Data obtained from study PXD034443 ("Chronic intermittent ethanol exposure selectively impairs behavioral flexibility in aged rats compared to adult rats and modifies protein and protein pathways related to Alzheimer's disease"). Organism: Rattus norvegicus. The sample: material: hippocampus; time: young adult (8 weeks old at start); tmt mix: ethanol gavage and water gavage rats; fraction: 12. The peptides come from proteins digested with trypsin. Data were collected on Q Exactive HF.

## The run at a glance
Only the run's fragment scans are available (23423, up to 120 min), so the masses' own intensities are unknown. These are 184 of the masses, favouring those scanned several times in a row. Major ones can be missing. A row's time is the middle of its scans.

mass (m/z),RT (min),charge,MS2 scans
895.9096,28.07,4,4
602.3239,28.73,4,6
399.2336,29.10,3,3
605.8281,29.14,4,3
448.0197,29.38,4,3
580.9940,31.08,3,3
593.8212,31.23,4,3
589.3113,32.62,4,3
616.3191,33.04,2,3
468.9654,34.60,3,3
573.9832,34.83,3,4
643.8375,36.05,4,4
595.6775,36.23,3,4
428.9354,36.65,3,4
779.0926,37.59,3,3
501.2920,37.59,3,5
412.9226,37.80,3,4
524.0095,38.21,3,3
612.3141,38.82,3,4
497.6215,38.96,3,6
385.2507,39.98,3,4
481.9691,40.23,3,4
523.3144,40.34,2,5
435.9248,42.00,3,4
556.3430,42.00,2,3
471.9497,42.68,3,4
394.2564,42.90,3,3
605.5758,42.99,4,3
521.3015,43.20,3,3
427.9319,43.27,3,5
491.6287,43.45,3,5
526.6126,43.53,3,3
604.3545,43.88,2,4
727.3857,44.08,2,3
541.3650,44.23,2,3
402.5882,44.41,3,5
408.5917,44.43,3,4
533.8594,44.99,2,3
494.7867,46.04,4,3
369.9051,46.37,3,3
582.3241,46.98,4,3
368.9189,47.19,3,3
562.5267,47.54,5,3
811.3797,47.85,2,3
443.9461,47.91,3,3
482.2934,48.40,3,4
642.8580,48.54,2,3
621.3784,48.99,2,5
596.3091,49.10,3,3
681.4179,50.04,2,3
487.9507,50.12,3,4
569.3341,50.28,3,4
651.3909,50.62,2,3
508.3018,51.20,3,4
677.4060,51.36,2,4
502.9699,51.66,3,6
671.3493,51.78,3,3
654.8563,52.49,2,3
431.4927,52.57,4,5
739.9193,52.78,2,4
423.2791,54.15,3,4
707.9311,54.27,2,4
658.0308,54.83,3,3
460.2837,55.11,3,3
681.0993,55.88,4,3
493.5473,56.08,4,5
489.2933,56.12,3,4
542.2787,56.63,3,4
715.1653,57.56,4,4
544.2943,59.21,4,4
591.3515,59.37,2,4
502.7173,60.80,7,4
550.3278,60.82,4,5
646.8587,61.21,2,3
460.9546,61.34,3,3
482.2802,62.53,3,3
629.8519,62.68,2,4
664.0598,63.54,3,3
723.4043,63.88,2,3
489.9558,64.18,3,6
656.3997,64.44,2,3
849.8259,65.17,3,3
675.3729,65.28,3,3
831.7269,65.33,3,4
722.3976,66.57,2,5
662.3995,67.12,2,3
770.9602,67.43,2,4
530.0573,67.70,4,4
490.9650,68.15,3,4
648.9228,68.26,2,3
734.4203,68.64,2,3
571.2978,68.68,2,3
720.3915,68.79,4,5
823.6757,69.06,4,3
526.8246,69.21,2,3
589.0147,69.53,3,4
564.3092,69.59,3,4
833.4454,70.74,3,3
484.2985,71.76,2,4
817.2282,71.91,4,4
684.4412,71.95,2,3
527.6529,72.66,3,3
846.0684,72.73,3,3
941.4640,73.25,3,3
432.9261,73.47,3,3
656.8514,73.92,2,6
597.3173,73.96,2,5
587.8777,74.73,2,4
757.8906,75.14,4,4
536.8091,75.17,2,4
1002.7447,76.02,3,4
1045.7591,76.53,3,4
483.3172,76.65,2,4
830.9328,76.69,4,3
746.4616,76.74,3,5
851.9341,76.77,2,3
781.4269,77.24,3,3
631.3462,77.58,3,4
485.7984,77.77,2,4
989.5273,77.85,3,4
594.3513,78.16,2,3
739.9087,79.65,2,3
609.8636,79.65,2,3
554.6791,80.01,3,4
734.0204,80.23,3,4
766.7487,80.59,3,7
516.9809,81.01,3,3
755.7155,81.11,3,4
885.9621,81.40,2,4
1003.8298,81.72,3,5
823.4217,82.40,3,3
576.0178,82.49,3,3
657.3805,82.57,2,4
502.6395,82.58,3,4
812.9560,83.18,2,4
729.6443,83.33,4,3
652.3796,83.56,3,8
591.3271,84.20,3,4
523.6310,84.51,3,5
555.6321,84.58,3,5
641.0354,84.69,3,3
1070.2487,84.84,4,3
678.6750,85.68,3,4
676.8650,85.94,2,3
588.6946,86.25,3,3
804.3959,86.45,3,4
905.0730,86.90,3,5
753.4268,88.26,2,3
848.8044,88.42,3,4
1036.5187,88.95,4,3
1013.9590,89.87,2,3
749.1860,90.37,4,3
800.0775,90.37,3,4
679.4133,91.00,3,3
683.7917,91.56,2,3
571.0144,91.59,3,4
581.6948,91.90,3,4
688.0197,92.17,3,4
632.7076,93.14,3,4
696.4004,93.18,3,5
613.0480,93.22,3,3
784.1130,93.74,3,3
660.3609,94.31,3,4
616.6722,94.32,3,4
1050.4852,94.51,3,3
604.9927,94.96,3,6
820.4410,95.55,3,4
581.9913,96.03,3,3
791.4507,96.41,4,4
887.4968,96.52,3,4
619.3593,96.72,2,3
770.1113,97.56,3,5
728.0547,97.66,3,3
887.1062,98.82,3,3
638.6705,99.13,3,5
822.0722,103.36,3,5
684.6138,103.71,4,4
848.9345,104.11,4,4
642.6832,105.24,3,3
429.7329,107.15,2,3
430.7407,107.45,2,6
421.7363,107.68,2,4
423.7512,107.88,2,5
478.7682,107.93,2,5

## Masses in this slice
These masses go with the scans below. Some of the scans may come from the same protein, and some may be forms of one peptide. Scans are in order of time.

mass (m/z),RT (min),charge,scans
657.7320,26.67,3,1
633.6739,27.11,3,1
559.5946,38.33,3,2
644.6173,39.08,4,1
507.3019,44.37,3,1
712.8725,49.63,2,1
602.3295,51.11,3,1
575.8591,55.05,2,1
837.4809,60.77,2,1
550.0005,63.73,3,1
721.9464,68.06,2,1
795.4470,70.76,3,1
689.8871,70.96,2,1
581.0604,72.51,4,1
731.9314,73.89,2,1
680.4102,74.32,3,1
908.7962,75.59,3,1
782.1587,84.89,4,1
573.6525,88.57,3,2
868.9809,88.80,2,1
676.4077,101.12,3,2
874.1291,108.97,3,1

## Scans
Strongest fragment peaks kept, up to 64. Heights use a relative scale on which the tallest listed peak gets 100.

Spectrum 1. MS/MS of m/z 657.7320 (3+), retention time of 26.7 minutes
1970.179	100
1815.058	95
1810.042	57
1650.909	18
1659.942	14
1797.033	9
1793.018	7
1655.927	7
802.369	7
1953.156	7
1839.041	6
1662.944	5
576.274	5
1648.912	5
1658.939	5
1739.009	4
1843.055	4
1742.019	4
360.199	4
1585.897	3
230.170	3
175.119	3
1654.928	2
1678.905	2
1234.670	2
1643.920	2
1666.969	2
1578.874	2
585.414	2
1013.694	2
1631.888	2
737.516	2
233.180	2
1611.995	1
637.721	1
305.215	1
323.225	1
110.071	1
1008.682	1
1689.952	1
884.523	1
Fragment annotation: 175.119 -> y1 +R, 360.199 -> y3 +QG, 576.274 -> y5 +SE, 802.369 -> y7 +PE, 1234.670 -> y8 +K(tmtpro), 737.516 -> b1 +(tmtpro)-K(tmtpro), 585.414 -> b2^2+ +K(tmtpro), 1611.995 -> b6, 305.215 -> tag ion
First choice: (tmtpro)-K(tmtpro)K(tmtpro)PESEQGR, high
From: Regulator of G-protein signaling 6 (Rgs6, A0A8I6G3X7)

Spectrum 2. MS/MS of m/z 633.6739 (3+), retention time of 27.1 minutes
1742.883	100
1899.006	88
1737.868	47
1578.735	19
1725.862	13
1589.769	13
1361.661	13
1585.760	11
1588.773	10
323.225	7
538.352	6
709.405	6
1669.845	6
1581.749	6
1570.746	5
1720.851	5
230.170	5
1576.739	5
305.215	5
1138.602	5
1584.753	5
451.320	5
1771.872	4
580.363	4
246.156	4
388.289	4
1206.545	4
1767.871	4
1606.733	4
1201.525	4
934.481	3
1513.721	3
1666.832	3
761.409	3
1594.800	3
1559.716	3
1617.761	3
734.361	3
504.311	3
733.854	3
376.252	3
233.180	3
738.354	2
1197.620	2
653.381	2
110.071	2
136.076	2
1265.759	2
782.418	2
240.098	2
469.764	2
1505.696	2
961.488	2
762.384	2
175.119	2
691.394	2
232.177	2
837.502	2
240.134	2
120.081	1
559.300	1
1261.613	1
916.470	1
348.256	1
Fragment annotation: 451.320 -> y1 +K(tmtpro), 538.352 -> y2 +S, 653.381 -> y3 +N(deam), 782.418 -> y4 +E, 469.764 -> y5^2+ +R, 1138.602 -> y7 +AE, 762.384 -> y10^2+ +QQE, 376.252 -> b1 +(tmtpro)-A, 504.311 -> b2 +Q, 761.409 -> b4 +QE, 961.488 -> b6 +AE, 559.300 -> b7^2+ +R, 1361.661 -> b9 +EN(deam), 348.256 -> a1, 1899.006 -> p, 305.215 -> tag ion
First choice: (tmtpro)-AQQEAEREN(deam)SK(tmtpro), high
From: LIM domain 7 (Lmo7, A0ABK0LP56)

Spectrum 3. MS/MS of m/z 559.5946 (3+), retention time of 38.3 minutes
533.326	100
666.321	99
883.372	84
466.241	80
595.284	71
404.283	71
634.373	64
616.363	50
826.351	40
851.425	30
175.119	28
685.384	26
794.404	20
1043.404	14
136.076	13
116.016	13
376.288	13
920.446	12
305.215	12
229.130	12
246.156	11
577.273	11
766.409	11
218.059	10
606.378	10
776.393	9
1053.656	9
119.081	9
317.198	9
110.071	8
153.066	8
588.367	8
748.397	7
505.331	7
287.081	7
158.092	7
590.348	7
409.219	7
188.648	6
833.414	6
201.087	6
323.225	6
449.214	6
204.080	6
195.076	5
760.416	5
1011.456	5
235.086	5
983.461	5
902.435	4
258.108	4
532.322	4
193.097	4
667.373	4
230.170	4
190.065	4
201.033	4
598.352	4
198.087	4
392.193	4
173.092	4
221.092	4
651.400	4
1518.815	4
Fragment annotation: 175.119 -> y1 +R, 246.156 -> y2 +A, 409.219 -> y3 +Y, 466.241 -> y4 +G, 595.284 -> y5 +E, 666.321 -> y6 +A, 826.351 -> y7 +C(cam), 883.372 -> y8 +G, 1043.404 -> y9 +C(cam), 404.283 -> b1 +(tmtpro)-V, 533.326 -> b2 +E, 634.373 -> b3 +T, 794.404 -> b4 +C(cam), 851.425 -> b5 +G, 1011.456 -> b6 +C(cam), 158.092 -> y1-NH3, 229.130 -> y2-NH3, 392.193 -> y3-NH3, 449.214 -> y4-NH3, 577.273 -> y5-H2O, 616.363 -> b3-H2O, 776.393 -> b4-H2O, 833.414 -> b5-H2O, 376.288 -> a1, 505.331 -> a2, 606.378 -> a3, 766.409 -> a4, 983.461 -> a6, 173.092 -> internal AE-CO, 190.065 -> internal C(cam)G-CO, 193.097 -> internal GY-CO, 201.087 -> internal AE, 218.059 -> internal C(cam)G, 221.092 -> internal GY, 258.108 -> internal AEG, 136.076 -> immonium Y, 305.215 -> tag ion
First choice: (tmtpro)-VETC(cam)GC(cam)AEGYAR, very high
From: Vacuolar protein sorting-associated protein 26C (Vps26c, A0A8I6A9V7)

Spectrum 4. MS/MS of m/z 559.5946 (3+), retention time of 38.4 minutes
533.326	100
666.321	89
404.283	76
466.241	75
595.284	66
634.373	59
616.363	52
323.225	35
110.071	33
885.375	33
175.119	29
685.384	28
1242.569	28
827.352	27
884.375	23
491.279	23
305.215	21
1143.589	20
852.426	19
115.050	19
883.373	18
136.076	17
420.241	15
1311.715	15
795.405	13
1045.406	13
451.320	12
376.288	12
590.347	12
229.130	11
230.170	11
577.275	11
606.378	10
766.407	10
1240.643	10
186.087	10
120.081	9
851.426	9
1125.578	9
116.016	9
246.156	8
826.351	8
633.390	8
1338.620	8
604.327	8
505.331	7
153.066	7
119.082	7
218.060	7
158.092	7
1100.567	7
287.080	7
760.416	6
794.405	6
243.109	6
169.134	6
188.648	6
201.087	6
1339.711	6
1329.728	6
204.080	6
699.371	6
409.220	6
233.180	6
The same precursor as scan 3 and at about the same time. Recurring here: scan 3's y1, y2, y3, y4, y5, y6, y7 and y8.
Fragment annotation: 175.119 -> y1 +R, 246.156 -> y2 +A, 409.220 -> y3 +Y, 466.241 -> y4 +G, 595.284 -> y5 +E, 666.321 -> y6 +A, 826.351 -> y7 +C(cam), 883.373 -> y8 +G, 404.283 -> b1 +(tmtpro)-V, 533.326 -> b2 +E, 634.373 -> b3 +T, 794.405 -> b4 +C(cam), 851.426 -> b5 +G, 158.092 -> y1-NH3, 229.130 -> y2-NH3, 577.275 -> y5-H2O, 616.363 -> b3-H2O, 376.288 -> a1, 505.331 -> a2, 606.378 -> a3, 766.407 -> a4, 201.087 -> internal AE, 218.060 -> internal C(cam)G, 136.076 -> immonium Y, 305.215 -> tag ion
First choice: (tmtpro)-VETC(cam)GC(cam)AEGYAR, very high
From: Vacuolar protein sorting-associated protein 26C (Vps26c, A0A8I6A9V7)

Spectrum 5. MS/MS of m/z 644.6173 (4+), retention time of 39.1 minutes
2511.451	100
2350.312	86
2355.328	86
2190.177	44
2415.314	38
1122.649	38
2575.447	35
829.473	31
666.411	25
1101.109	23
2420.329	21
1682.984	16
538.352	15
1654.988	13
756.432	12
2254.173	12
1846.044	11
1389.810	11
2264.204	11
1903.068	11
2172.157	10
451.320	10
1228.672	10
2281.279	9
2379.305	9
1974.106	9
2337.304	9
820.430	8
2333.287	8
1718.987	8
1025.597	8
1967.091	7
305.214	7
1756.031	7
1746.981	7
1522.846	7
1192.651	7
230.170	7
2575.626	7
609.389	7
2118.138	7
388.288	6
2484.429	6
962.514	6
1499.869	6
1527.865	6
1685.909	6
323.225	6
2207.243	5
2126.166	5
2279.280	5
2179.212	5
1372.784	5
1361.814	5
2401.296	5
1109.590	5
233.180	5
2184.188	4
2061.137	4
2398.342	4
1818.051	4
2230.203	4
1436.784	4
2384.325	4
Fragment annotation: 451.320 -> y1 +K(tmtpro), 538.352 -> y2 +S, 609.389 -> y3 +A, 666.411 -> y4 +G, 829.473 -> y5 +Y, 1025.597 -> y7 +PV, 1122.649 -> y8 +P, 1756.031 -> y11 +NSK(tmtpro), 820.430 -> b4, 1746.981 -> b10, 756.432 -> b4-CH4SO, 1389.810 -> b7-CH4SO, 1436.784 -> b7-NH3, 1682.984 -> b10-CH4SO, 1846.044 -> b11-CH4SO, 1903.068 -> b12-CH4SO, 1974.106 -> b13-CH4SO, 2061.137 -> b14-CH4SO, 1718.987 -> a10, 2575.447 -> p, 305.214 -> tag ion
First choice: (tmtpro)-M(ox)RPDNSK(tmtpro)PPVYGASK(tmtpro), high or (tmtpro)-MRP(ox)DNSK(tmtpro)PPVYGASK(tmtpro), very low
The site of the modification is ambiguous.
From: Fumarylacetoacetase (Fah, P25093)

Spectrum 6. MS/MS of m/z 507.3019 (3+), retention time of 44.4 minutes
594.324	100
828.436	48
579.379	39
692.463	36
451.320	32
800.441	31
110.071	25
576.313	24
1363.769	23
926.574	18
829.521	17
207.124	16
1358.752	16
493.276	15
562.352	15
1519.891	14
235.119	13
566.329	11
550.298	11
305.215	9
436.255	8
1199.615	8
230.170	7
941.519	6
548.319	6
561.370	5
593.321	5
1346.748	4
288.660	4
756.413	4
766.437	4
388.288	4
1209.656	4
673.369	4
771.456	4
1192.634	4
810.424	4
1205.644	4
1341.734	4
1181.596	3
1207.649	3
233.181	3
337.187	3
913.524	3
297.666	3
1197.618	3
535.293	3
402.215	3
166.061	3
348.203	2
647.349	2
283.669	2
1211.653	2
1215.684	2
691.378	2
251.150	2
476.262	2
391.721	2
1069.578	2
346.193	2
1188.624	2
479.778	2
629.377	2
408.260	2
Fragment annotation: 451.320 -> y1 +K(tmtpro), 579.379 -> y2 +Q, 692.463 -> y3 +L, 829.521 -> y4 +H, 926.574 -> y5 +P, 436.255 -> b1 +(tmtpro)-M, 493.276 -> b2 +G, 594.324 -> b3 +T, 691.378 -> b4 +P, 828.436 -> b5 +H, 941.519 -> b6 +L, 1069.578 -> b7 +Q, 535.293 -> b7^2+, 561.370 -> y2-H2O, 562.352 -> y2-NH3, 576.313 -> b3-H2O, 673.369 -> b4-H2O, 810.424 -> b5-H2O, 408.260 -> a1, 566.329 -> a3, 800.441 -> a5, 913.524 -> a6, 1519.891 -> p, 207.124 -> internal PH-CO, 235.119 -> internal PH, 251.150 -> internal HL, 348.203 -> internal PHL, 476.262 -> internal PHLQ, 110.071 -> immonium H, 305.215 -> tag ion
First choice: (tmtpro)-MGTPHLQK(tmtpro), very high
From: Dynamin-2 (Dnm2, P39052) (or a close relative)

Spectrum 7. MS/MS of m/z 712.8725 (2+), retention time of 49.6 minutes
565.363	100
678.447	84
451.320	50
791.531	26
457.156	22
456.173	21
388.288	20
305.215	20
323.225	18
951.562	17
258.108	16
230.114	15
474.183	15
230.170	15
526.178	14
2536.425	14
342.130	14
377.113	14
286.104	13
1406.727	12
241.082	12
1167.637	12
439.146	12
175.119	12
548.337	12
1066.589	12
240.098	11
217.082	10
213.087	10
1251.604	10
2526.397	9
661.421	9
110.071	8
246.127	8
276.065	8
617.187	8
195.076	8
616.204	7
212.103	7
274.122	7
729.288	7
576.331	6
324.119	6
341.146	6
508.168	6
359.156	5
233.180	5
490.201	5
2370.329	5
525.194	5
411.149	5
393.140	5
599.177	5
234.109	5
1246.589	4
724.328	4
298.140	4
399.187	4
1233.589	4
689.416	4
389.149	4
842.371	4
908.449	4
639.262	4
Fragment annotation: 451.320 -> y1 +K(tmtpro), 565.363 -> y2 +N, 678.447 -> y3 +L, 791.531 -> y4 +L, 951.562 -> y5 +C(cam), 1066.589 -> y6 +D, 1167.637 -> y7 +T, 258.108 -> b2 +QE, 359.156 -> b3 +T, 474.183 -> b4 +D, 548.337 -> y2-NH3, 661.421 -> y3-NH3, 240.098 -> b2-H2O, 241.082 -> b2-NH3, 341.146 -> b3-H2O, 342.130 -> b3-NH3, 456.173 -> b4-H2O, 457.156 -> b4-NH3, 616.204 -> b5-H2O, 617.187 -> b5-NH3, 729.288 -> b6-H2O, 842.371 -> b7-H2O, 230.114 -> a2, 217.082 -> internal TD, 246.127 -> internal C(cam)L-CO, 274.122 -> internal C(cam)L, 276.065 -> internal DC(cam), 377.113 -> internal TDC(cam), 389.149 -> internal DC(cam)L, 305.215 -> tag ion
First choice: QETDC(cam)LLNK(tmtpro), very high
From: Spermine synthase (Sms, Q3MIE9)

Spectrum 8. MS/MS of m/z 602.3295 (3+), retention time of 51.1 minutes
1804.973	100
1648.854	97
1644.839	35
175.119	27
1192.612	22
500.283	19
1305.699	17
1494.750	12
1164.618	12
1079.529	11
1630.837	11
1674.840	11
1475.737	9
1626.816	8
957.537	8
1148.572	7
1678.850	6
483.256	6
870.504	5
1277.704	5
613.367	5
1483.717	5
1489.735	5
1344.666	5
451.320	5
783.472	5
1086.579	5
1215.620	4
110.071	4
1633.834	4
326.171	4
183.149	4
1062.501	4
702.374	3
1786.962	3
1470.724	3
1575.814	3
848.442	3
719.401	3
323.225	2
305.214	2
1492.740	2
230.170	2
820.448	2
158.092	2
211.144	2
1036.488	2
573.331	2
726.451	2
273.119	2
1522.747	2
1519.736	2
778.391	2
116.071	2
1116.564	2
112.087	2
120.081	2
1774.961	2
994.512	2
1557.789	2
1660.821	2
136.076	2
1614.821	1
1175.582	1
Fragment annotation: 175.119 -> y1 +R, 500.283 -> y4 +PID, 613.367 -> y5 +L, 726.451 -> y6 +L, 783.472 -> y7 +G, 870.504 -> y8 +S, 957.537 -> y9 +S, 1086.579 -> y10 +E, 1215.620 -> y11 +E, 1344.666 -> y12 +E, 719.401 -> b3 +(tmtpro)-REE, 848.442 -> b4 +E, 1079.529 -> b7 +SSG, 1192.612 -> b8 +L, 1305.699 -> b9 +L, 158.092 -> y1-NH3, 273.119 -> y2-NH3, 483.256 -> y4-NH3, 573.331 -> b2-NH3, 702.374 -> b3-NH3, 1062.501 -> b7-NH3, 1175.582 -> b8-NH3, 820.448 -> a4, 1164.618 -> a8, 1277.704 -> a9, 1804.973 -> p, 326.171 -> internal PID, 112.087 -> immonium R-NH3, 305.214 -> tag ion
First choice: (tmtpro)-REEESSGLLPIDR, very high
From: LIM domain 7 (Lmo7, A0ABK0LP56)

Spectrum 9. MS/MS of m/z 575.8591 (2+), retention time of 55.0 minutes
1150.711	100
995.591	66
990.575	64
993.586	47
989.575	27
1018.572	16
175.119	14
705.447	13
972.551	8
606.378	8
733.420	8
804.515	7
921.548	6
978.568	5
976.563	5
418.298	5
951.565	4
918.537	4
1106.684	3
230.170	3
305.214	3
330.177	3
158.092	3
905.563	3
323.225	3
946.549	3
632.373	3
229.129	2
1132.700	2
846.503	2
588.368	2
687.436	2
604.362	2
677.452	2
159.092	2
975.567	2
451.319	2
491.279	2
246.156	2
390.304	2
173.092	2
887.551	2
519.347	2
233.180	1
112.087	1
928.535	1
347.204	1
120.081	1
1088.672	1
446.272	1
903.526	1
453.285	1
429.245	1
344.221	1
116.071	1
Fragment annotation: 175.119 -> y1 +R, 246.156 -> y2 +A, 347.204 -> y3 +T, 446.272 -> y4 +V, 632.373 -> y6 +SV, 733.420 -> y7 +T, 418.298 -> b1 +(tmtpro)-L, 519.347 -> b2 +T, 606.378 -> b3 +S, 705.447 -> b4 +V, 804.515 -> b5 +V, 905.563 -> b6 +T, 158.092 -> y1-NH3, 229.129 -> y2-NH3, 330.177 -> y3-NH3, 429.245 -> y4-NH3, 588.368 -> b3-H2O, 687.436 -> b4-H2O, 887.551 -> b6-H2O, 390.304 -> a1, 677.452 -> a4, 1150.711 -> p, 112.087 -> immonium R-NH3, 305.214 -> tag ion
First choice: (tmtpro)-LTSVVTAR, very high
From: LIM domain 7 (Lmo7, A0ABK0LP56)

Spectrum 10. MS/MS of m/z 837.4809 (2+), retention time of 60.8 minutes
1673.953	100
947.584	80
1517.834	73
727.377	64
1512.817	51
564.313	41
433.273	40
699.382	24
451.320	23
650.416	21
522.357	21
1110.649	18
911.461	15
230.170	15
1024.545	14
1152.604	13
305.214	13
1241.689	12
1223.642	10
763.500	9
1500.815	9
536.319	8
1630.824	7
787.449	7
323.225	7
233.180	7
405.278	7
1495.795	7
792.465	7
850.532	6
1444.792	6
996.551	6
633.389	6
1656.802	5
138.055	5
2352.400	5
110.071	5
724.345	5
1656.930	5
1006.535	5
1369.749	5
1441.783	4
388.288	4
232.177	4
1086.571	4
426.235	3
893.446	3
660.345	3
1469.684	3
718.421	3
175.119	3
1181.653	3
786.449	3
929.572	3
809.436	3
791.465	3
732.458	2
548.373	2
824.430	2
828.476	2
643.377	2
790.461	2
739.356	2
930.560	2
Fragment annotation: 451.320 -> y1 +K(tmtpro), 522.357 -> y2 +A, 650.416 -> y3 +Q, 763.500 -> y4 +I, 850.532 -> y5 +S, 947.584 -> y6 +P, 1110.649 -> y7 +Y, 1241.689 -> y8 +M, 433.273 -> b1 +(tmtpro)-Q, 564.313 -> b2 +M, 727.377 -> b3 +Y, 824.430 -> b4 +P, 911.461 -> b5 +S, 1024.545 -> b6 +I, 1152.604 -> b7 +Q, 1223.642 -> b8 +A, 633.389 -> y3-NH3, 929.572 -> y6-H2O, 930.560 -> y6-NH3, 893.446 -> b5-H2O, 1006.535 -> b6-H2O, 405.278 -> a1, 536.319 -> a2, 699.382 -> a3, 996.551 -> a6, 828.476 -> p-H2O^2+, 1673.953 -> p, 426.235 -> internal PSIQ, 305.214 -> tag ion
First choice: (tmtpro)-QMYPSIQAK(tmtpro), very high
From: Neurofibromin (Nf1, P97526)

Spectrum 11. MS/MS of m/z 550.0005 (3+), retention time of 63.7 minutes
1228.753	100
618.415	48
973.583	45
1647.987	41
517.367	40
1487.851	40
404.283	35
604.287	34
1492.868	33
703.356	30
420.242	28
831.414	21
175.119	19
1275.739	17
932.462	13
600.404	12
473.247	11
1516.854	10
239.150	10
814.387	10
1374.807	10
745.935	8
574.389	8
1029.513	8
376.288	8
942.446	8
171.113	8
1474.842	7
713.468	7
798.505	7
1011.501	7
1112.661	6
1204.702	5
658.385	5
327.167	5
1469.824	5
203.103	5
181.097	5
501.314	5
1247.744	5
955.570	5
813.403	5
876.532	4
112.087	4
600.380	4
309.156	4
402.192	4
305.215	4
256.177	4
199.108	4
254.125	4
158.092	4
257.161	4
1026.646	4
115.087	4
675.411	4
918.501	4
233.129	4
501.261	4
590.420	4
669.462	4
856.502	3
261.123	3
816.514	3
Fragment annotation: 175.119 -> y1 +R, 501.314 -> y5, 600.380 -> y6 +V, 713.468 -> y7 +I, 876.532 -> y8 +Y, 973.583 -> y9 +P, 1228.753 -> y11 +VR, 420.242 -> b1 +(tmtpro)-D, 675.411 -> b3 +VR, 1204.702 -> b8, 1275.739 -> b9 +A, 1374.807 -> b10 +V, 158.092 -> y1-NH3, 256.177 -> y2-H2O, 257.161 -> y2-NH3, 1112.661 -> y10-NH3, 658.385 -> b3-NH3, 918.501 -> b5-NH3, 1247.744 -> a9, 1647.987 -> p, 112.087 -> immonium R-NH3, 305.215 -> tag ion
First choice: (tmtpro)-DVRPYIVGAVVR, very high
From: Leucine rich repeat containing 47 (Lrrc47, F1LT49)

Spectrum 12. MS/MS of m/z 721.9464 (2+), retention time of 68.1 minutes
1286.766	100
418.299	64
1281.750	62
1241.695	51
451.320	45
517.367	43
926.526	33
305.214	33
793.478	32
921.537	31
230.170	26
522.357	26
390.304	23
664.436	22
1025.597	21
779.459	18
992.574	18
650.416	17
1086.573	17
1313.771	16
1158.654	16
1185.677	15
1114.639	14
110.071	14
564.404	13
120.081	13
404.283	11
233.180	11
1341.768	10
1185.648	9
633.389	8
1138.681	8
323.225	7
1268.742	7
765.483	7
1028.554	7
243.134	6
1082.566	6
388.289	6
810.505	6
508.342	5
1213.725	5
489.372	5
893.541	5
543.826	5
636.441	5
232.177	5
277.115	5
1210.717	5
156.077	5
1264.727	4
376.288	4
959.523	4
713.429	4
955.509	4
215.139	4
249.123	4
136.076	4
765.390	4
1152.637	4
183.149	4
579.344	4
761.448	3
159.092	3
Fragment annotation: 451.320 -> y1 +K(tmtpro), 522.357 -> y2 +A, 650.416 -> y3 +Q, 779.459 -> y4 +E, 926.526 -> y5 +F, 1025.597 -> y6 +V, 418.299 -> b1 +(tmtpro)-L, 517.367 -> b2 +V, 664.436 -> b3 +F, 793.478 -> b4 +E, 921.537 -> b5 +Q, 992.574 -> b6 +A, 633.389 -> y3-NH3, 761.448 -> y4-H2O, 390.304 -> a1, 489.372 -> a2, 636.441 -> a3, 765.483 -> a4, 893.541 -> a5, 713.429 -> p-NH3^2+, 120.081 -> immonium F, 305.214 -> tag ion
First choice: (tmtpro)-LVFEQAK(tmtpro), very high
From: Protein Niban 2 (Niban2, B4F7E8)

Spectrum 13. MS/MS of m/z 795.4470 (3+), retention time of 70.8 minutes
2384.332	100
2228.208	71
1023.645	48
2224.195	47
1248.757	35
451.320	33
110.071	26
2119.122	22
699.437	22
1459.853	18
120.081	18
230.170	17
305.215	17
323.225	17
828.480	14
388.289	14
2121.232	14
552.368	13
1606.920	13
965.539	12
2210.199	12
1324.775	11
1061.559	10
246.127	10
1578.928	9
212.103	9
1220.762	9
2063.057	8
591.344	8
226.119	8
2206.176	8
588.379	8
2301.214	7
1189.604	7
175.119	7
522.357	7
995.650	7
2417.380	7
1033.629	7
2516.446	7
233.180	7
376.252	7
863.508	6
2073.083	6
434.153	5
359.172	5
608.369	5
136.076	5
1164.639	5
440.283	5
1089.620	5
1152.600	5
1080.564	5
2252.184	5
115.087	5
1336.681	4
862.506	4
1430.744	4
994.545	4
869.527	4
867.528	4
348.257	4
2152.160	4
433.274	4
Fragment annotation: 175.119 -> y1 +R, 1189.604 -> y10, 1324.775 -> b7, 2210.199 -> b15, 2384.332 -> p, 305.215 -> tag ion
First choice: (tmtpro)-SASVNK(tmtpro)EPIC(cam)LTGIMR, low
From: LIM domain 7 (Lmo7, A0ABK0LP56), if the peptide is right

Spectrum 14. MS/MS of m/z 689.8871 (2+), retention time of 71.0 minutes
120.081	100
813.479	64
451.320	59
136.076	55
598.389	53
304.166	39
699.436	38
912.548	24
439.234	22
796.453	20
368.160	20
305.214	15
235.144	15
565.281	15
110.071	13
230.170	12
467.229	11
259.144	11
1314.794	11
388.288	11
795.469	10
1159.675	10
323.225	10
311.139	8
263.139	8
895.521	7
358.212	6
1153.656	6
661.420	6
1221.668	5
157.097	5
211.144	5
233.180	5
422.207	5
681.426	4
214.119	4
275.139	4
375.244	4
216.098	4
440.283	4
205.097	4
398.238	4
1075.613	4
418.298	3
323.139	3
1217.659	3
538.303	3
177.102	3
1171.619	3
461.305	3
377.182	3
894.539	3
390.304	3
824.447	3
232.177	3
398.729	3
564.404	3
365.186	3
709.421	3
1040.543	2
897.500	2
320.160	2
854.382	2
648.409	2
Fragment annotation: no assignments
First choice: unknown

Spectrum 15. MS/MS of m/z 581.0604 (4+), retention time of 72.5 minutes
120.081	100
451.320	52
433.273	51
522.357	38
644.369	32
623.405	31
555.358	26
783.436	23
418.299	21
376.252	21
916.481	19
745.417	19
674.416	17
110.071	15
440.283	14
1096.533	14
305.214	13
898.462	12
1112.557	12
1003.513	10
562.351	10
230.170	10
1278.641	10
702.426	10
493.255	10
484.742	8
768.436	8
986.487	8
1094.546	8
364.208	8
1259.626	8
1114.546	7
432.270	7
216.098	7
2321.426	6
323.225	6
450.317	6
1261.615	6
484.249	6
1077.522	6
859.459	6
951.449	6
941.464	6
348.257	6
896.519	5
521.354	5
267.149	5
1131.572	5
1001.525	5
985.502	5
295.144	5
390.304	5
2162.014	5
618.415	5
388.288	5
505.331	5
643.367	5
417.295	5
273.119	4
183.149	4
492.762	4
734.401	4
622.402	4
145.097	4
Fragment annotation: 451.320 -> y1 +K(tmtpro), 522.357 -> y2 +A, 623.405 -> y3 +T, 783.436 -> y4 +C(cam), 896.519 -> y5 +I, 376.252 -> b1 +(tmtpro)-A, 433.273 -> b2 +G, 644.369 -> b4 +PN, 745.417 -> b5 +T, 859.459 -> b6 +N, 916.481 -> b7 +G, 1003.513 -> b8 +S, 1131.572 -> b9 +Q, 1278.641 -> b10 +F, 505.331 -> y2-NH3, 898.462 -> b7-H2O, 985.502 -> b8-H2O, 986.487 -> b8-NH3, 1114.546 -> b9-NH3, 1261.615 -> b10-NH3, 348.257 -> a1, 216.098 -> internal NT, 267.149 -> internal FF-CO, 273.119 -> internal TNG, 295.144 -> internal FF, 120.081 -> immonium F, 305.214 -> tag ion
First choice: (tmtpro)-AGPNTNGSQFFIC(cam)TAK(tmtpro), very high
From: Peptidyl-prolyl cis-trans isomerase A (Ppia, P10111)

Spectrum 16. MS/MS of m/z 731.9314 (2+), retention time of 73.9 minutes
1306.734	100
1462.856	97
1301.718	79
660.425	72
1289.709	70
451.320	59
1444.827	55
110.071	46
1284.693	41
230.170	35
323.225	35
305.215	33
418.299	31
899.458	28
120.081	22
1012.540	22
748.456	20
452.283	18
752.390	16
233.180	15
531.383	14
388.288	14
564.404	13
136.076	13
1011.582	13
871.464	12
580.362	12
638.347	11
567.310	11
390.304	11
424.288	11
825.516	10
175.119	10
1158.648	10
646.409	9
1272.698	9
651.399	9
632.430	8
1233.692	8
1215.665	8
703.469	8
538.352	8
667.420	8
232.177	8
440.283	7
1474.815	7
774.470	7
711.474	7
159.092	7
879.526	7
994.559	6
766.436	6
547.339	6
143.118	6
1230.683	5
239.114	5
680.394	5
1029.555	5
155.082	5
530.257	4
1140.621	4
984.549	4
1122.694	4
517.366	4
Fragment annotation: 451.320 -> y1 +K(tmtpro), 564.404 -> y2 +I, 711.474 -> y3 +F, 825.516 -> y4 +N, 1011.582 -> y6 +GE, 452.283 -> b1 +(tmtpro)-F, 638.347 -> b3 +GE, 752.390 -> b4 +N, 899.458 -> b5 +F, 1012.540 -> b6 +I, 994.559 -> y6-NH3, 424.288 -> a1, 871.464 -> a5, 984.549 -> a6, 1462.856 -> p, 120.081 -> immonium F, 305.215 -> tag ion
First choice: (tmtpro)-FGENFIK(tmtpro), very high
From: Purine-rich element-binding protein gamma (Purg, A6IVT5)

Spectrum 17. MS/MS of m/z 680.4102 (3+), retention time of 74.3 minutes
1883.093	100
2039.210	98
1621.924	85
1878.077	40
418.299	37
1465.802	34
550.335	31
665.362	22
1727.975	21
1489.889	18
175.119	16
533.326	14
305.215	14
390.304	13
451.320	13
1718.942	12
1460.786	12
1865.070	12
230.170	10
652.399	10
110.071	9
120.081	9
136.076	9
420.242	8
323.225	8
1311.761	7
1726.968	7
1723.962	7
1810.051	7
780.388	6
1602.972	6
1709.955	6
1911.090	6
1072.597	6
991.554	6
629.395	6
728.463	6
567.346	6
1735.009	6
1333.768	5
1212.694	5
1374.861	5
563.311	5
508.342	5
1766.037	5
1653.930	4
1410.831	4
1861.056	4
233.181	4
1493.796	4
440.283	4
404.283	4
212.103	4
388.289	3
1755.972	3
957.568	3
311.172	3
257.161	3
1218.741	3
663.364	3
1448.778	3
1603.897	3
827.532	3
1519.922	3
Fragment annotation: 175.119 -> y1 +R, 550.335 -> y4 +LYV, 665.362 -> y5 +D, 780.388 -> y6 +D, 1212.694 -> y7 +K(tmtpro), 1311.761 -> y8 +V, 1410.831 -> y9 +V, 1621.924 -> y11 +PN, 418.299 -> b1 +(tmtpro)-L, 629.395 -> b3 +PN, 728.463 -> b4 +V, 827.532 -> b5 +V, 1374.861 -> b7 +K(tmtpro)D, 1489.889 -> b8 +D, 1602.972 -> b9 +L, 1766.037 -> b10 +Y, 257.161 -> y2-NH3, 390.304 -> a1, 2039.210 -> p, 311.172 -> internal PNV, 663.364 -> internal K(tmtpro)DD, 957.568 -> internal PNVVK(tmtpro)D, 136.076 -> immonium Y, 305.215 -> tag ion
First choice: (tmtpro)-LPNVVK(tmtpro)DDLYVR, very high
From: LIM domain 7 (Lmo7, A0ABK0LP56)

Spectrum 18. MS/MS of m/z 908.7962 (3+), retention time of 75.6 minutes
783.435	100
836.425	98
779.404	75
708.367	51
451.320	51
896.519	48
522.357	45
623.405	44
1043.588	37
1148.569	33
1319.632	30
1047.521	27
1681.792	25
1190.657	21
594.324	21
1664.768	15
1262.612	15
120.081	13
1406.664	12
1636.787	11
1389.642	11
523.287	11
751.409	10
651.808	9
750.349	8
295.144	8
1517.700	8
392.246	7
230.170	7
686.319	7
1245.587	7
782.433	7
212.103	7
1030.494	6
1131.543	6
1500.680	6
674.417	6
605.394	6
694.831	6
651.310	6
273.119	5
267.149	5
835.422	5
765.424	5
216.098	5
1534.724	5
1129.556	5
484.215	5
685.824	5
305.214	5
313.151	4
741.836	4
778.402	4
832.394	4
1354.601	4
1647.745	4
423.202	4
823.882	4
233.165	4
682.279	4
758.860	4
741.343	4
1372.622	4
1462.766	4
Compared with scan 15, the neutral mass is about 403.15 Da heavier. Shared peaks include that scan's y1, y2, y3, y4 and y5. Shifted by that mass: that scan's b1 to 779.404 (b5 here), b2 to 836.425 (b6 here), b4 to 1047.521 (b8 here), b5 to 1148.569 (b9 here), b6 to 1262.612 (b10 here).
Fragment annotation: 451.320 -> y1 +K(tmtpro), 522.357 -> y2 +A, 623.405 -> y3 +T, 783.435 -> y4 +C(cam), 896.519 -> y5 +I, 1043.588 -> y6 +F, 1190.657 -> y7 +F, 1462.766 -> y10 +GSQ, 392.246 -> b1 +(tmtpro)-S, 523.287 -> b2 +M, 594.324 -> b3 +A, 708.367 -> b4 +N, 779.404 -> b5 +A, 836.425 -> b6 +G, 1047.521 -> b8 +PN, 1148.569 -> b9 +T, 1262.612 -> b10 +N, 1319.632 -> b11 +G, 1406.664 -> b12 +S, 1534.724 -> b13 +Q, 1681.792 -> b14 +F, 605.394 -> y3-H2O, 765.424 -> y4-H2O, 1030.494 -> b8-NH3, 1131.543 -> b9-NH3, 1245.587 -> b10-NH3, 1389.642 -> b12-NH3, 1517.700 -> b13-NH3, 1664.768 -> b14-NH3, 751.409 -> a5, 212.103 -> internal PN, 216.098 -> internal NT, 267.149 -> internal FF-CO, 273.119 -> internal TNG, 295.144 -> internal FF, 313.151 -> internal PNT, 423.202 -> internal QFF, 484.215 -> internal PNTNG, 120.081 -> immonium F, 305.214 -> tag ion
First choice: (tmtpro)-SMANAGPNTNGSQFFIC(cam)TAK(tmtpro), very high
From: Peptidyl-prolyl cis-trans isomerase A (Ppia, P10111)

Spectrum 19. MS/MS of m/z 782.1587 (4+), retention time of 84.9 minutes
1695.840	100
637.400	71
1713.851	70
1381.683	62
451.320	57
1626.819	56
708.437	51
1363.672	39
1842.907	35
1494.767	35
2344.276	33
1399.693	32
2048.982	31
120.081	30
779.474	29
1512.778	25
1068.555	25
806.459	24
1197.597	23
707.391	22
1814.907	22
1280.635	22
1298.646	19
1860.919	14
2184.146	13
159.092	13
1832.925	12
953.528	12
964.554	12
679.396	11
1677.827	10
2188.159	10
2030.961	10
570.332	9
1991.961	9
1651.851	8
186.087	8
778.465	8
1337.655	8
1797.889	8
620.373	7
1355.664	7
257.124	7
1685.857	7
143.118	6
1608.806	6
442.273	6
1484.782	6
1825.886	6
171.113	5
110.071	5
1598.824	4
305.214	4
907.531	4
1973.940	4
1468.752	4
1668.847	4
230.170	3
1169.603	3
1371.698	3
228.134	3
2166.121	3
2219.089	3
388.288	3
Fragment annotation: 451.320 -> y1 +K(tmtpro), 637.400 -> y2 +W, 708.437 -> y3 +A, 779.474 -> y4 +A, 907.531 -> y5 +Q, 964.554 -> y6 +G, 442.273 -> b1 +(tmtpro)-H, 570.332 -> b2 +Q, 707.391 -> b3 +H, 806.459 -> b4 +V, 953.528 -> b5 +F, 1068.555 -> b6 +D, 1197.597 -> b7 +E, 1298.646 -> b8 +T, 1399.693 -> b9 +T, 1512.778 -> b10 +L, 1626.819 -> b11 +N, 1713.851 -> b12 +S, 1860.919 -> b13 +F, 1991.961 -> b14 +M, 2048.982 -> b15 +G, 2219.089 -> b17 +LG, 620.373 -> y2-NH3, 1280.635 -> b8-H2O, 1381.683 -> b9-H2O, 1494.767 -> b10-H2O, 1608.806 -> b11-H2O, 1695.840 -> b12-H2O, 1842.907 -> b13-H2O, 1973.940 -> b14-H2O, 2030.961 -> b15-H2O, 679.396 -> a3, 778.465 -> a4, 1169.603 -> a7, 1371.698 -> a9, 1484.782 -> a10, 1598.824 -> a11, 1685.857 -> a12, 1832.925 -> a13, 143.118 -> internal GL-CO, 171.113 -> internal GL, 186.087 -> internal GQ, 228.134 -> internal LN, 257.124 -> internal GQA, 110.071 -> immonium H, 120.081 -> immonium F, 159.092 -> immonium W, 305.214 -> tag ion
First choice: (tmtpro)-HQHVFDETTLNSFMGLGQAAWK(tmtpro), very high
From: Fumarylacetoacetase (Fah, P25093)

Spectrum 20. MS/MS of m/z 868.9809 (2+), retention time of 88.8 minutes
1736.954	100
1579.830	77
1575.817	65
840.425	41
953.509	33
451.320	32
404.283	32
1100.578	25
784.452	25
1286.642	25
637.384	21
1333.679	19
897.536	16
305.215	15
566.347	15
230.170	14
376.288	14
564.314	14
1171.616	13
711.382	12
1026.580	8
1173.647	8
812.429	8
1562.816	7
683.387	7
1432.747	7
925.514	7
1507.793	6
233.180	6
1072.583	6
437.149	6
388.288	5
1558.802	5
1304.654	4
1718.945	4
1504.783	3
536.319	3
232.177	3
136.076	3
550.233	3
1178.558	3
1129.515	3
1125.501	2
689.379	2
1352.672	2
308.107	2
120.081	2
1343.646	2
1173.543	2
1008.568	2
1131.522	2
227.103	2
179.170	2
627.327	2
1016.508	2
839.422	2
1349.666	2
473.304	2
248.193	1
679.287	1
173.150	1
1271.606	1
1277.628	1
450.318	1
Fragment annotation: 451.320 -> y1 +K(tmtpro), 566.347 -> y2 +D, 637.384 -> y3 +A, 784.452 -> y4 +F, 897.536 -> y5 +L, 1026.580 -> y6 +E, 1173.647 -> y7 +F, 1333.679 -> y8 +C(cam), 404.283 -> b1 +(tmtpro)-V, 564.314 -> b2 +C(cam), 711.382 -> b3 +F, 840.425 -> b4 +E, 953.509 -> b5 +L, 1100.578 -> b6 +F, 1171.616 -> b7 +A, 1286.642 -> b8 +D, 1008.568 -> y6-H2O, 376.288 -> a1, 536.319 -> a2, 683.387 -> a3, 812.429 -> a4, 925.514 -> a5, 1072.583 -> a6, 1736.954 -> p, 308.107 -> internal C(cam)F, 437.149 -> internal C(cam)FE, 550.233 -> internal C(cam)FEL, 120.081 -> immonium F, 305.215 -> tag ion
First choice: (tmtpro)-VC(cam)FELFADK(tmtpro), very high
From: Peptidyl-prolyl cis-trans isomerase A (Ppia, P10111)

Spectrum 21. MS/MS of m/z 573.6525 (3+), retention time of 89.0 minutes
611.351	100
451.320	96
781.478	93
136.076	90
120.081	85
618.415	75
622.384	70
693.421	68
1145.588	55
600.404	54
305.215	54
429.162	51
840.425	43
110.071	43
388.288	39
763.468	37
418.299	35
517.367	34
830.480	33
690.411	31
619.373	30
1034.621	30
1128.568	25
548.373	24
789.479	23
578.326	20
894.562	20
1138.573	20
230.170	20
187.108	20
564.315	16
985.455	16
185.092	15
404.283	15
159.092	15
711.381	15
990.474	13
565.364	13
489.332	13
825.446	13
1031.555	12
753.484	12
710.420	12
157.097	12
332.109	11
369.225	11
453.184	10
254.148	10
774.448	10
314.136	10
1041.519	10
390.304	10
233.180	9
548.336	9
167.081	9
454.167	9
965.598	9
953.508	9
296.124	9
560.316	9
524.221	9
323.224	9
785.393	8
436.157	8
Compared with scan 20, this peptide measures about 18.01 Da lighter. Recurring here: scan 20's b1, b2, b3, b4, b5 and y1. Moved by the same mass: that scan's y2 to 548.336, y3 to 619.373.
Fragment annotation: 451.320 -> y1 +K(tmtpro), 548.336 -> y2 +D(-h2o), 619.373 -> y3 +A, 578.326 -> y7^2+, 404.283 -> b1 +(tmtpro)-V, 564.315 -> b2 +C(cam), 711.381 -> b3 +F, 840.425 -> b4 +E, 953.508 -> b5 +L, 120.081 -> immonium F, 305.215 -> tag ion
First choice: (tmtpro)-VC(cam)FELFAD(-h2o)K(tmtpro), high
From: Peptidyl-prolyl cis-trans isomerase A (Ppia, P10111)

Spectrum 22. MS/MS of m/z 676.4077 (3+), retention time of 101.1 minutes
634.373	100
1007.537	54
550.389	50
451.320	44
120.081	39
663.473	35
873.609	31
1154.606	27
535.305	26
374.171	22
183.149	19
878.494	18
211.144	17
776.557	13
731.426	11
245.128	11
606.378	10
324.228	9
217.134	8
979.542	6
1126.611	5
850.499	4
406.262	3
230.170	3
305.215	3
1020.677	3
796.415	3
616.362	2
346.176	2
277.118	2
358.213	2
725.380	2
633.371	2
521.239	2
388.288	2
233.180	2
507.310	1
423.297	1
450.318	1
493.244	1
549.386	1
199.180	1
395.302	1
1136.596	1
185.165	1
Fragment annotation: 451.320 -> y1 +K(tmtpro), 550.389 -> y2 +V, 663.473 -> y3 +L, 776.557 -> y4 +L, 873.609 -> y5 +P, 1020.677 -> y6 +F, 406.262 -> b1 +(tmtpro)-T, 535.305 -> b2 +E, 634.373 -> b3 +V, 731.426 -> b4 +P, 878.494 -> b5 +F, 1007.537 -> b6 +E, 1154.606 -> b7 +F, 616.362 -> b3-H2O, 1136.596 -> b7-H2O, 507.310 -> a2, 606.378 -> a3, 850.499 -> a5, 979.542 -> a6, 1126.611 -> a7, 183.149 -> internal PL-CO, 211.144 -> internal PL, 217.134 -> internal PF-CO, 245.128 -> internal PF, 277.118 -> internal FE, 324.228 -> internal PLL, 358.213 -> internal FPL, 374.171 -> internal PFE, 423.297 -> internal PLLV, 521.239 -> internal PFEF, 120.081 -> immonium F, 305.215 -> tag ion
First choice: (tmtpro)-TEVPFEFPLLVK(tmtpro), very high
From: Vacuolar protein sorting-associated protein 26C (Vps26c, A0A8I6A9V7)

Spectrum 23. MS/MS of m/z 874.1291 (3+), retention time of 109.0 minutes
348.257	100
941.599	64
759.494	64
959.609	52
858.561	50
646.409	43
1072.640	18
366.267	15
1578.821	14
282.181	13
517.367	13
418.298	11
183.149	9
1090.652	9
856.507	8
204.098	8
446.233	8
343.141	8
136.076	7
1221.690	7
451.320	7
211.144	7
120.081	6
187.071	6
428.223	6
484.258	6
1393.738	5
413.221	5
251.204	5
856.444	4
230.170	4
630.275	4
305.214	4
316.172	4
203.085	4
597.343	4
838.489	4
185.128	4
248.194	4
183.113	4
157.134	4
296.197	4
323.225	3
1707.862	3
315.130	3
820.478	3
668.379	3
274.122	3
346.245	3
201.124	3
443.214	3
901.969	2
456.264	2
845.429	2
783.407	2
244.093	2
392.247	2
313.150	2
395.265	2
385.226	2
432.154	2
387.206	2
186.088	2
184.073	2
Fragment annotation: 204.098 -> y2 +AN, 418.298 -> b1 +(tmtpro)-L, 517.367 -> b2 +V, 646.409 -> b3 +E, 759.494 -> b4 +L, 858.561 -> b5 +V, 959.609 -> b6 +T, 1090.652 -> b7 +M, 1221.690 -> b8 +M, 1393.738 -> b10 +GD, 1578.821 -> b12 +QG, 1707.862 -> b13 +E, 186.088 -> y2-H2O, 187.071 -> y2-NH3, 783.407 -> y8-NH3, 941.599 -> b6-H2O, 1072.640 -> b7-H2O, 157.134 -> internal IA-CO, 183.113 -> internal VT-H2O, 183.149 -> internal LP-CO, 185.128 -> internal IA, 201.124 -> internal VT, 203.085 -> internal AM, 211.144 -> internal LP, 244.093 -> internal DQ, 274.122 -> internal AMA, 282.181 -> internal PIA, 315.130 -> internal QGE, 387.206 -> internal IAMA, 395.265 -> internal LPIA, 413.221 -> internal PIAM, 432.154 -> internal MGDQ, 484.258 -> internal PIAMA, 597.343 -> internal PIAMAL, 305.214 -> tag ion
First choice: (tmtpro)-LVELVTMMGDQGELPIAMALAN, very high
From: Neurofibromin (Nf1, P97526)

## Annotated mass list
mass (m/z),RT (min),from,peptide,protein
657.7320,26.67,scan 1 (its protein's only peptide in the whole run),(tmtpro)-K(tmtpro)K(tmtpro)PESEQGR,Rgs6 (rests on one peptide)
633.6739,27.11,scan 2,(tmtpro)-AQQEAEREN(deam)SK(tmtpro),Lmo7
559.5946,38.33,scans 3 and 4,(tmtpro)-VETC(cam)GC(cam)AEGYAR,Vps26c
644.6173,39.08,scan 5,(tmtpro)-M(ox)RPDNSK(tmtpro)PPVYGASK(tmtpro) (site uncertain),Fah
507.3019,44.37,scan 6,(tmtpro)-MGTPHLQK(tmtpro),Dnm2 (or a close relative)
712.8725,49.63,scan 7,QETDC(cam)LLNK(tmtpro),Sms
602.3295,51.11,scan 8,(tmtpro)-REEESSGLLPIDR,Lmo7
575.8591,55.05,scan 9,(tmtpro)-LTSVVTAR,Lmo7
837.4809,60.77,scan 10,(tmtpro)-QMYPSIQAK(tmtpro),Nf1
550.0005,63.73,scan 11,(tmtpro)-DVRPYIVGAVVR,Lrrc47
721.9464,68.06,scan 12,(tmtpro)-LVFEQAK(tmtpro),Niban2
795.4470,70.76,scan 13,(tmtpro)-SASVNK(tmtpro)EPIC(cam)LTGIMR (uncertain),"Lmo7, if the peptide is right"
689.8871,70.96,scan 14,no label,-
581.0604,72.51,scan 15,(tmtpro)-AGPNTNGSQFFIC(cam)TAK(tmtpro),Ppia
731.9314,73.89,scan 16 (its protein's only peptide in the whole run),(tmtpro)-FGENFIK(tmtpro),Purg (rests on one peptide)
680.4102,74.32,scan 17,(tmtpro)-LPNVVK(tmtpro)DDLYVR,Lmo7
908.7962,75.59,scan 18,(tmtpro)-SMANAGPNTNGSQFFIC(cam)TAK(tmtpro),Ppia
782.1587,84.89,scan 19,(tmtpro)-HQHVFDETTLNSFMGLGQAAWK(tmtpro),Fah
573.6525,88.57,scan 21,(tmtpro)-VC(cam)FELFAD(-h2o)K(tmtpro),Ppia
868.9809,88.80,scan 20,(tmtpro)-VC(cam)FELFADK(tmtpro),Ppia
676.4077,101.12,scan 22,(tmtpro)-TEVPFEFPLLVK(tmtpro),Vps26c
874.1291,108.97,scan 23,(tmtpro)-LVELVTMMGDQGELPIAMALAN,Nf1

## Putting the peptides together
- Scans 2, 8, 9 and 17: 4 peptides of LIM domain 7 (Lmo7, A0ABK0LP56). These scans cover residues 341-352, 935-942, 1290-1300 and 1459-1471 of its 1729 residues. Scan 13 may belong here too.
- Scans 3, 4 and 22: 2 peptides of Vacuolar protein sorting-associated protein 26C (Vps26c, A0A8I6A9V7). These scans cover residues 89-100 and 216-227 of its 302 residues.
- Scans 5 and 19: 2 peptides of Fumarylacetoacetase (Fah, P25093). These scans cover residues 58-79 and 180-194 of its 419 residues.
- Scans 10 and 23: 2 peptides of Neurofibromin (Nf1, P97526). These scans cover residues 1210-1231 and 1968-1976 of its 2820 residues.
- Scans 15, 18, 20 and 21: 3 peptides of Peptidyl-prolyl cis-trans isomerase A (Ppia, P10111). These scans cover residues 20-28 and 99-118 of its 164 residues.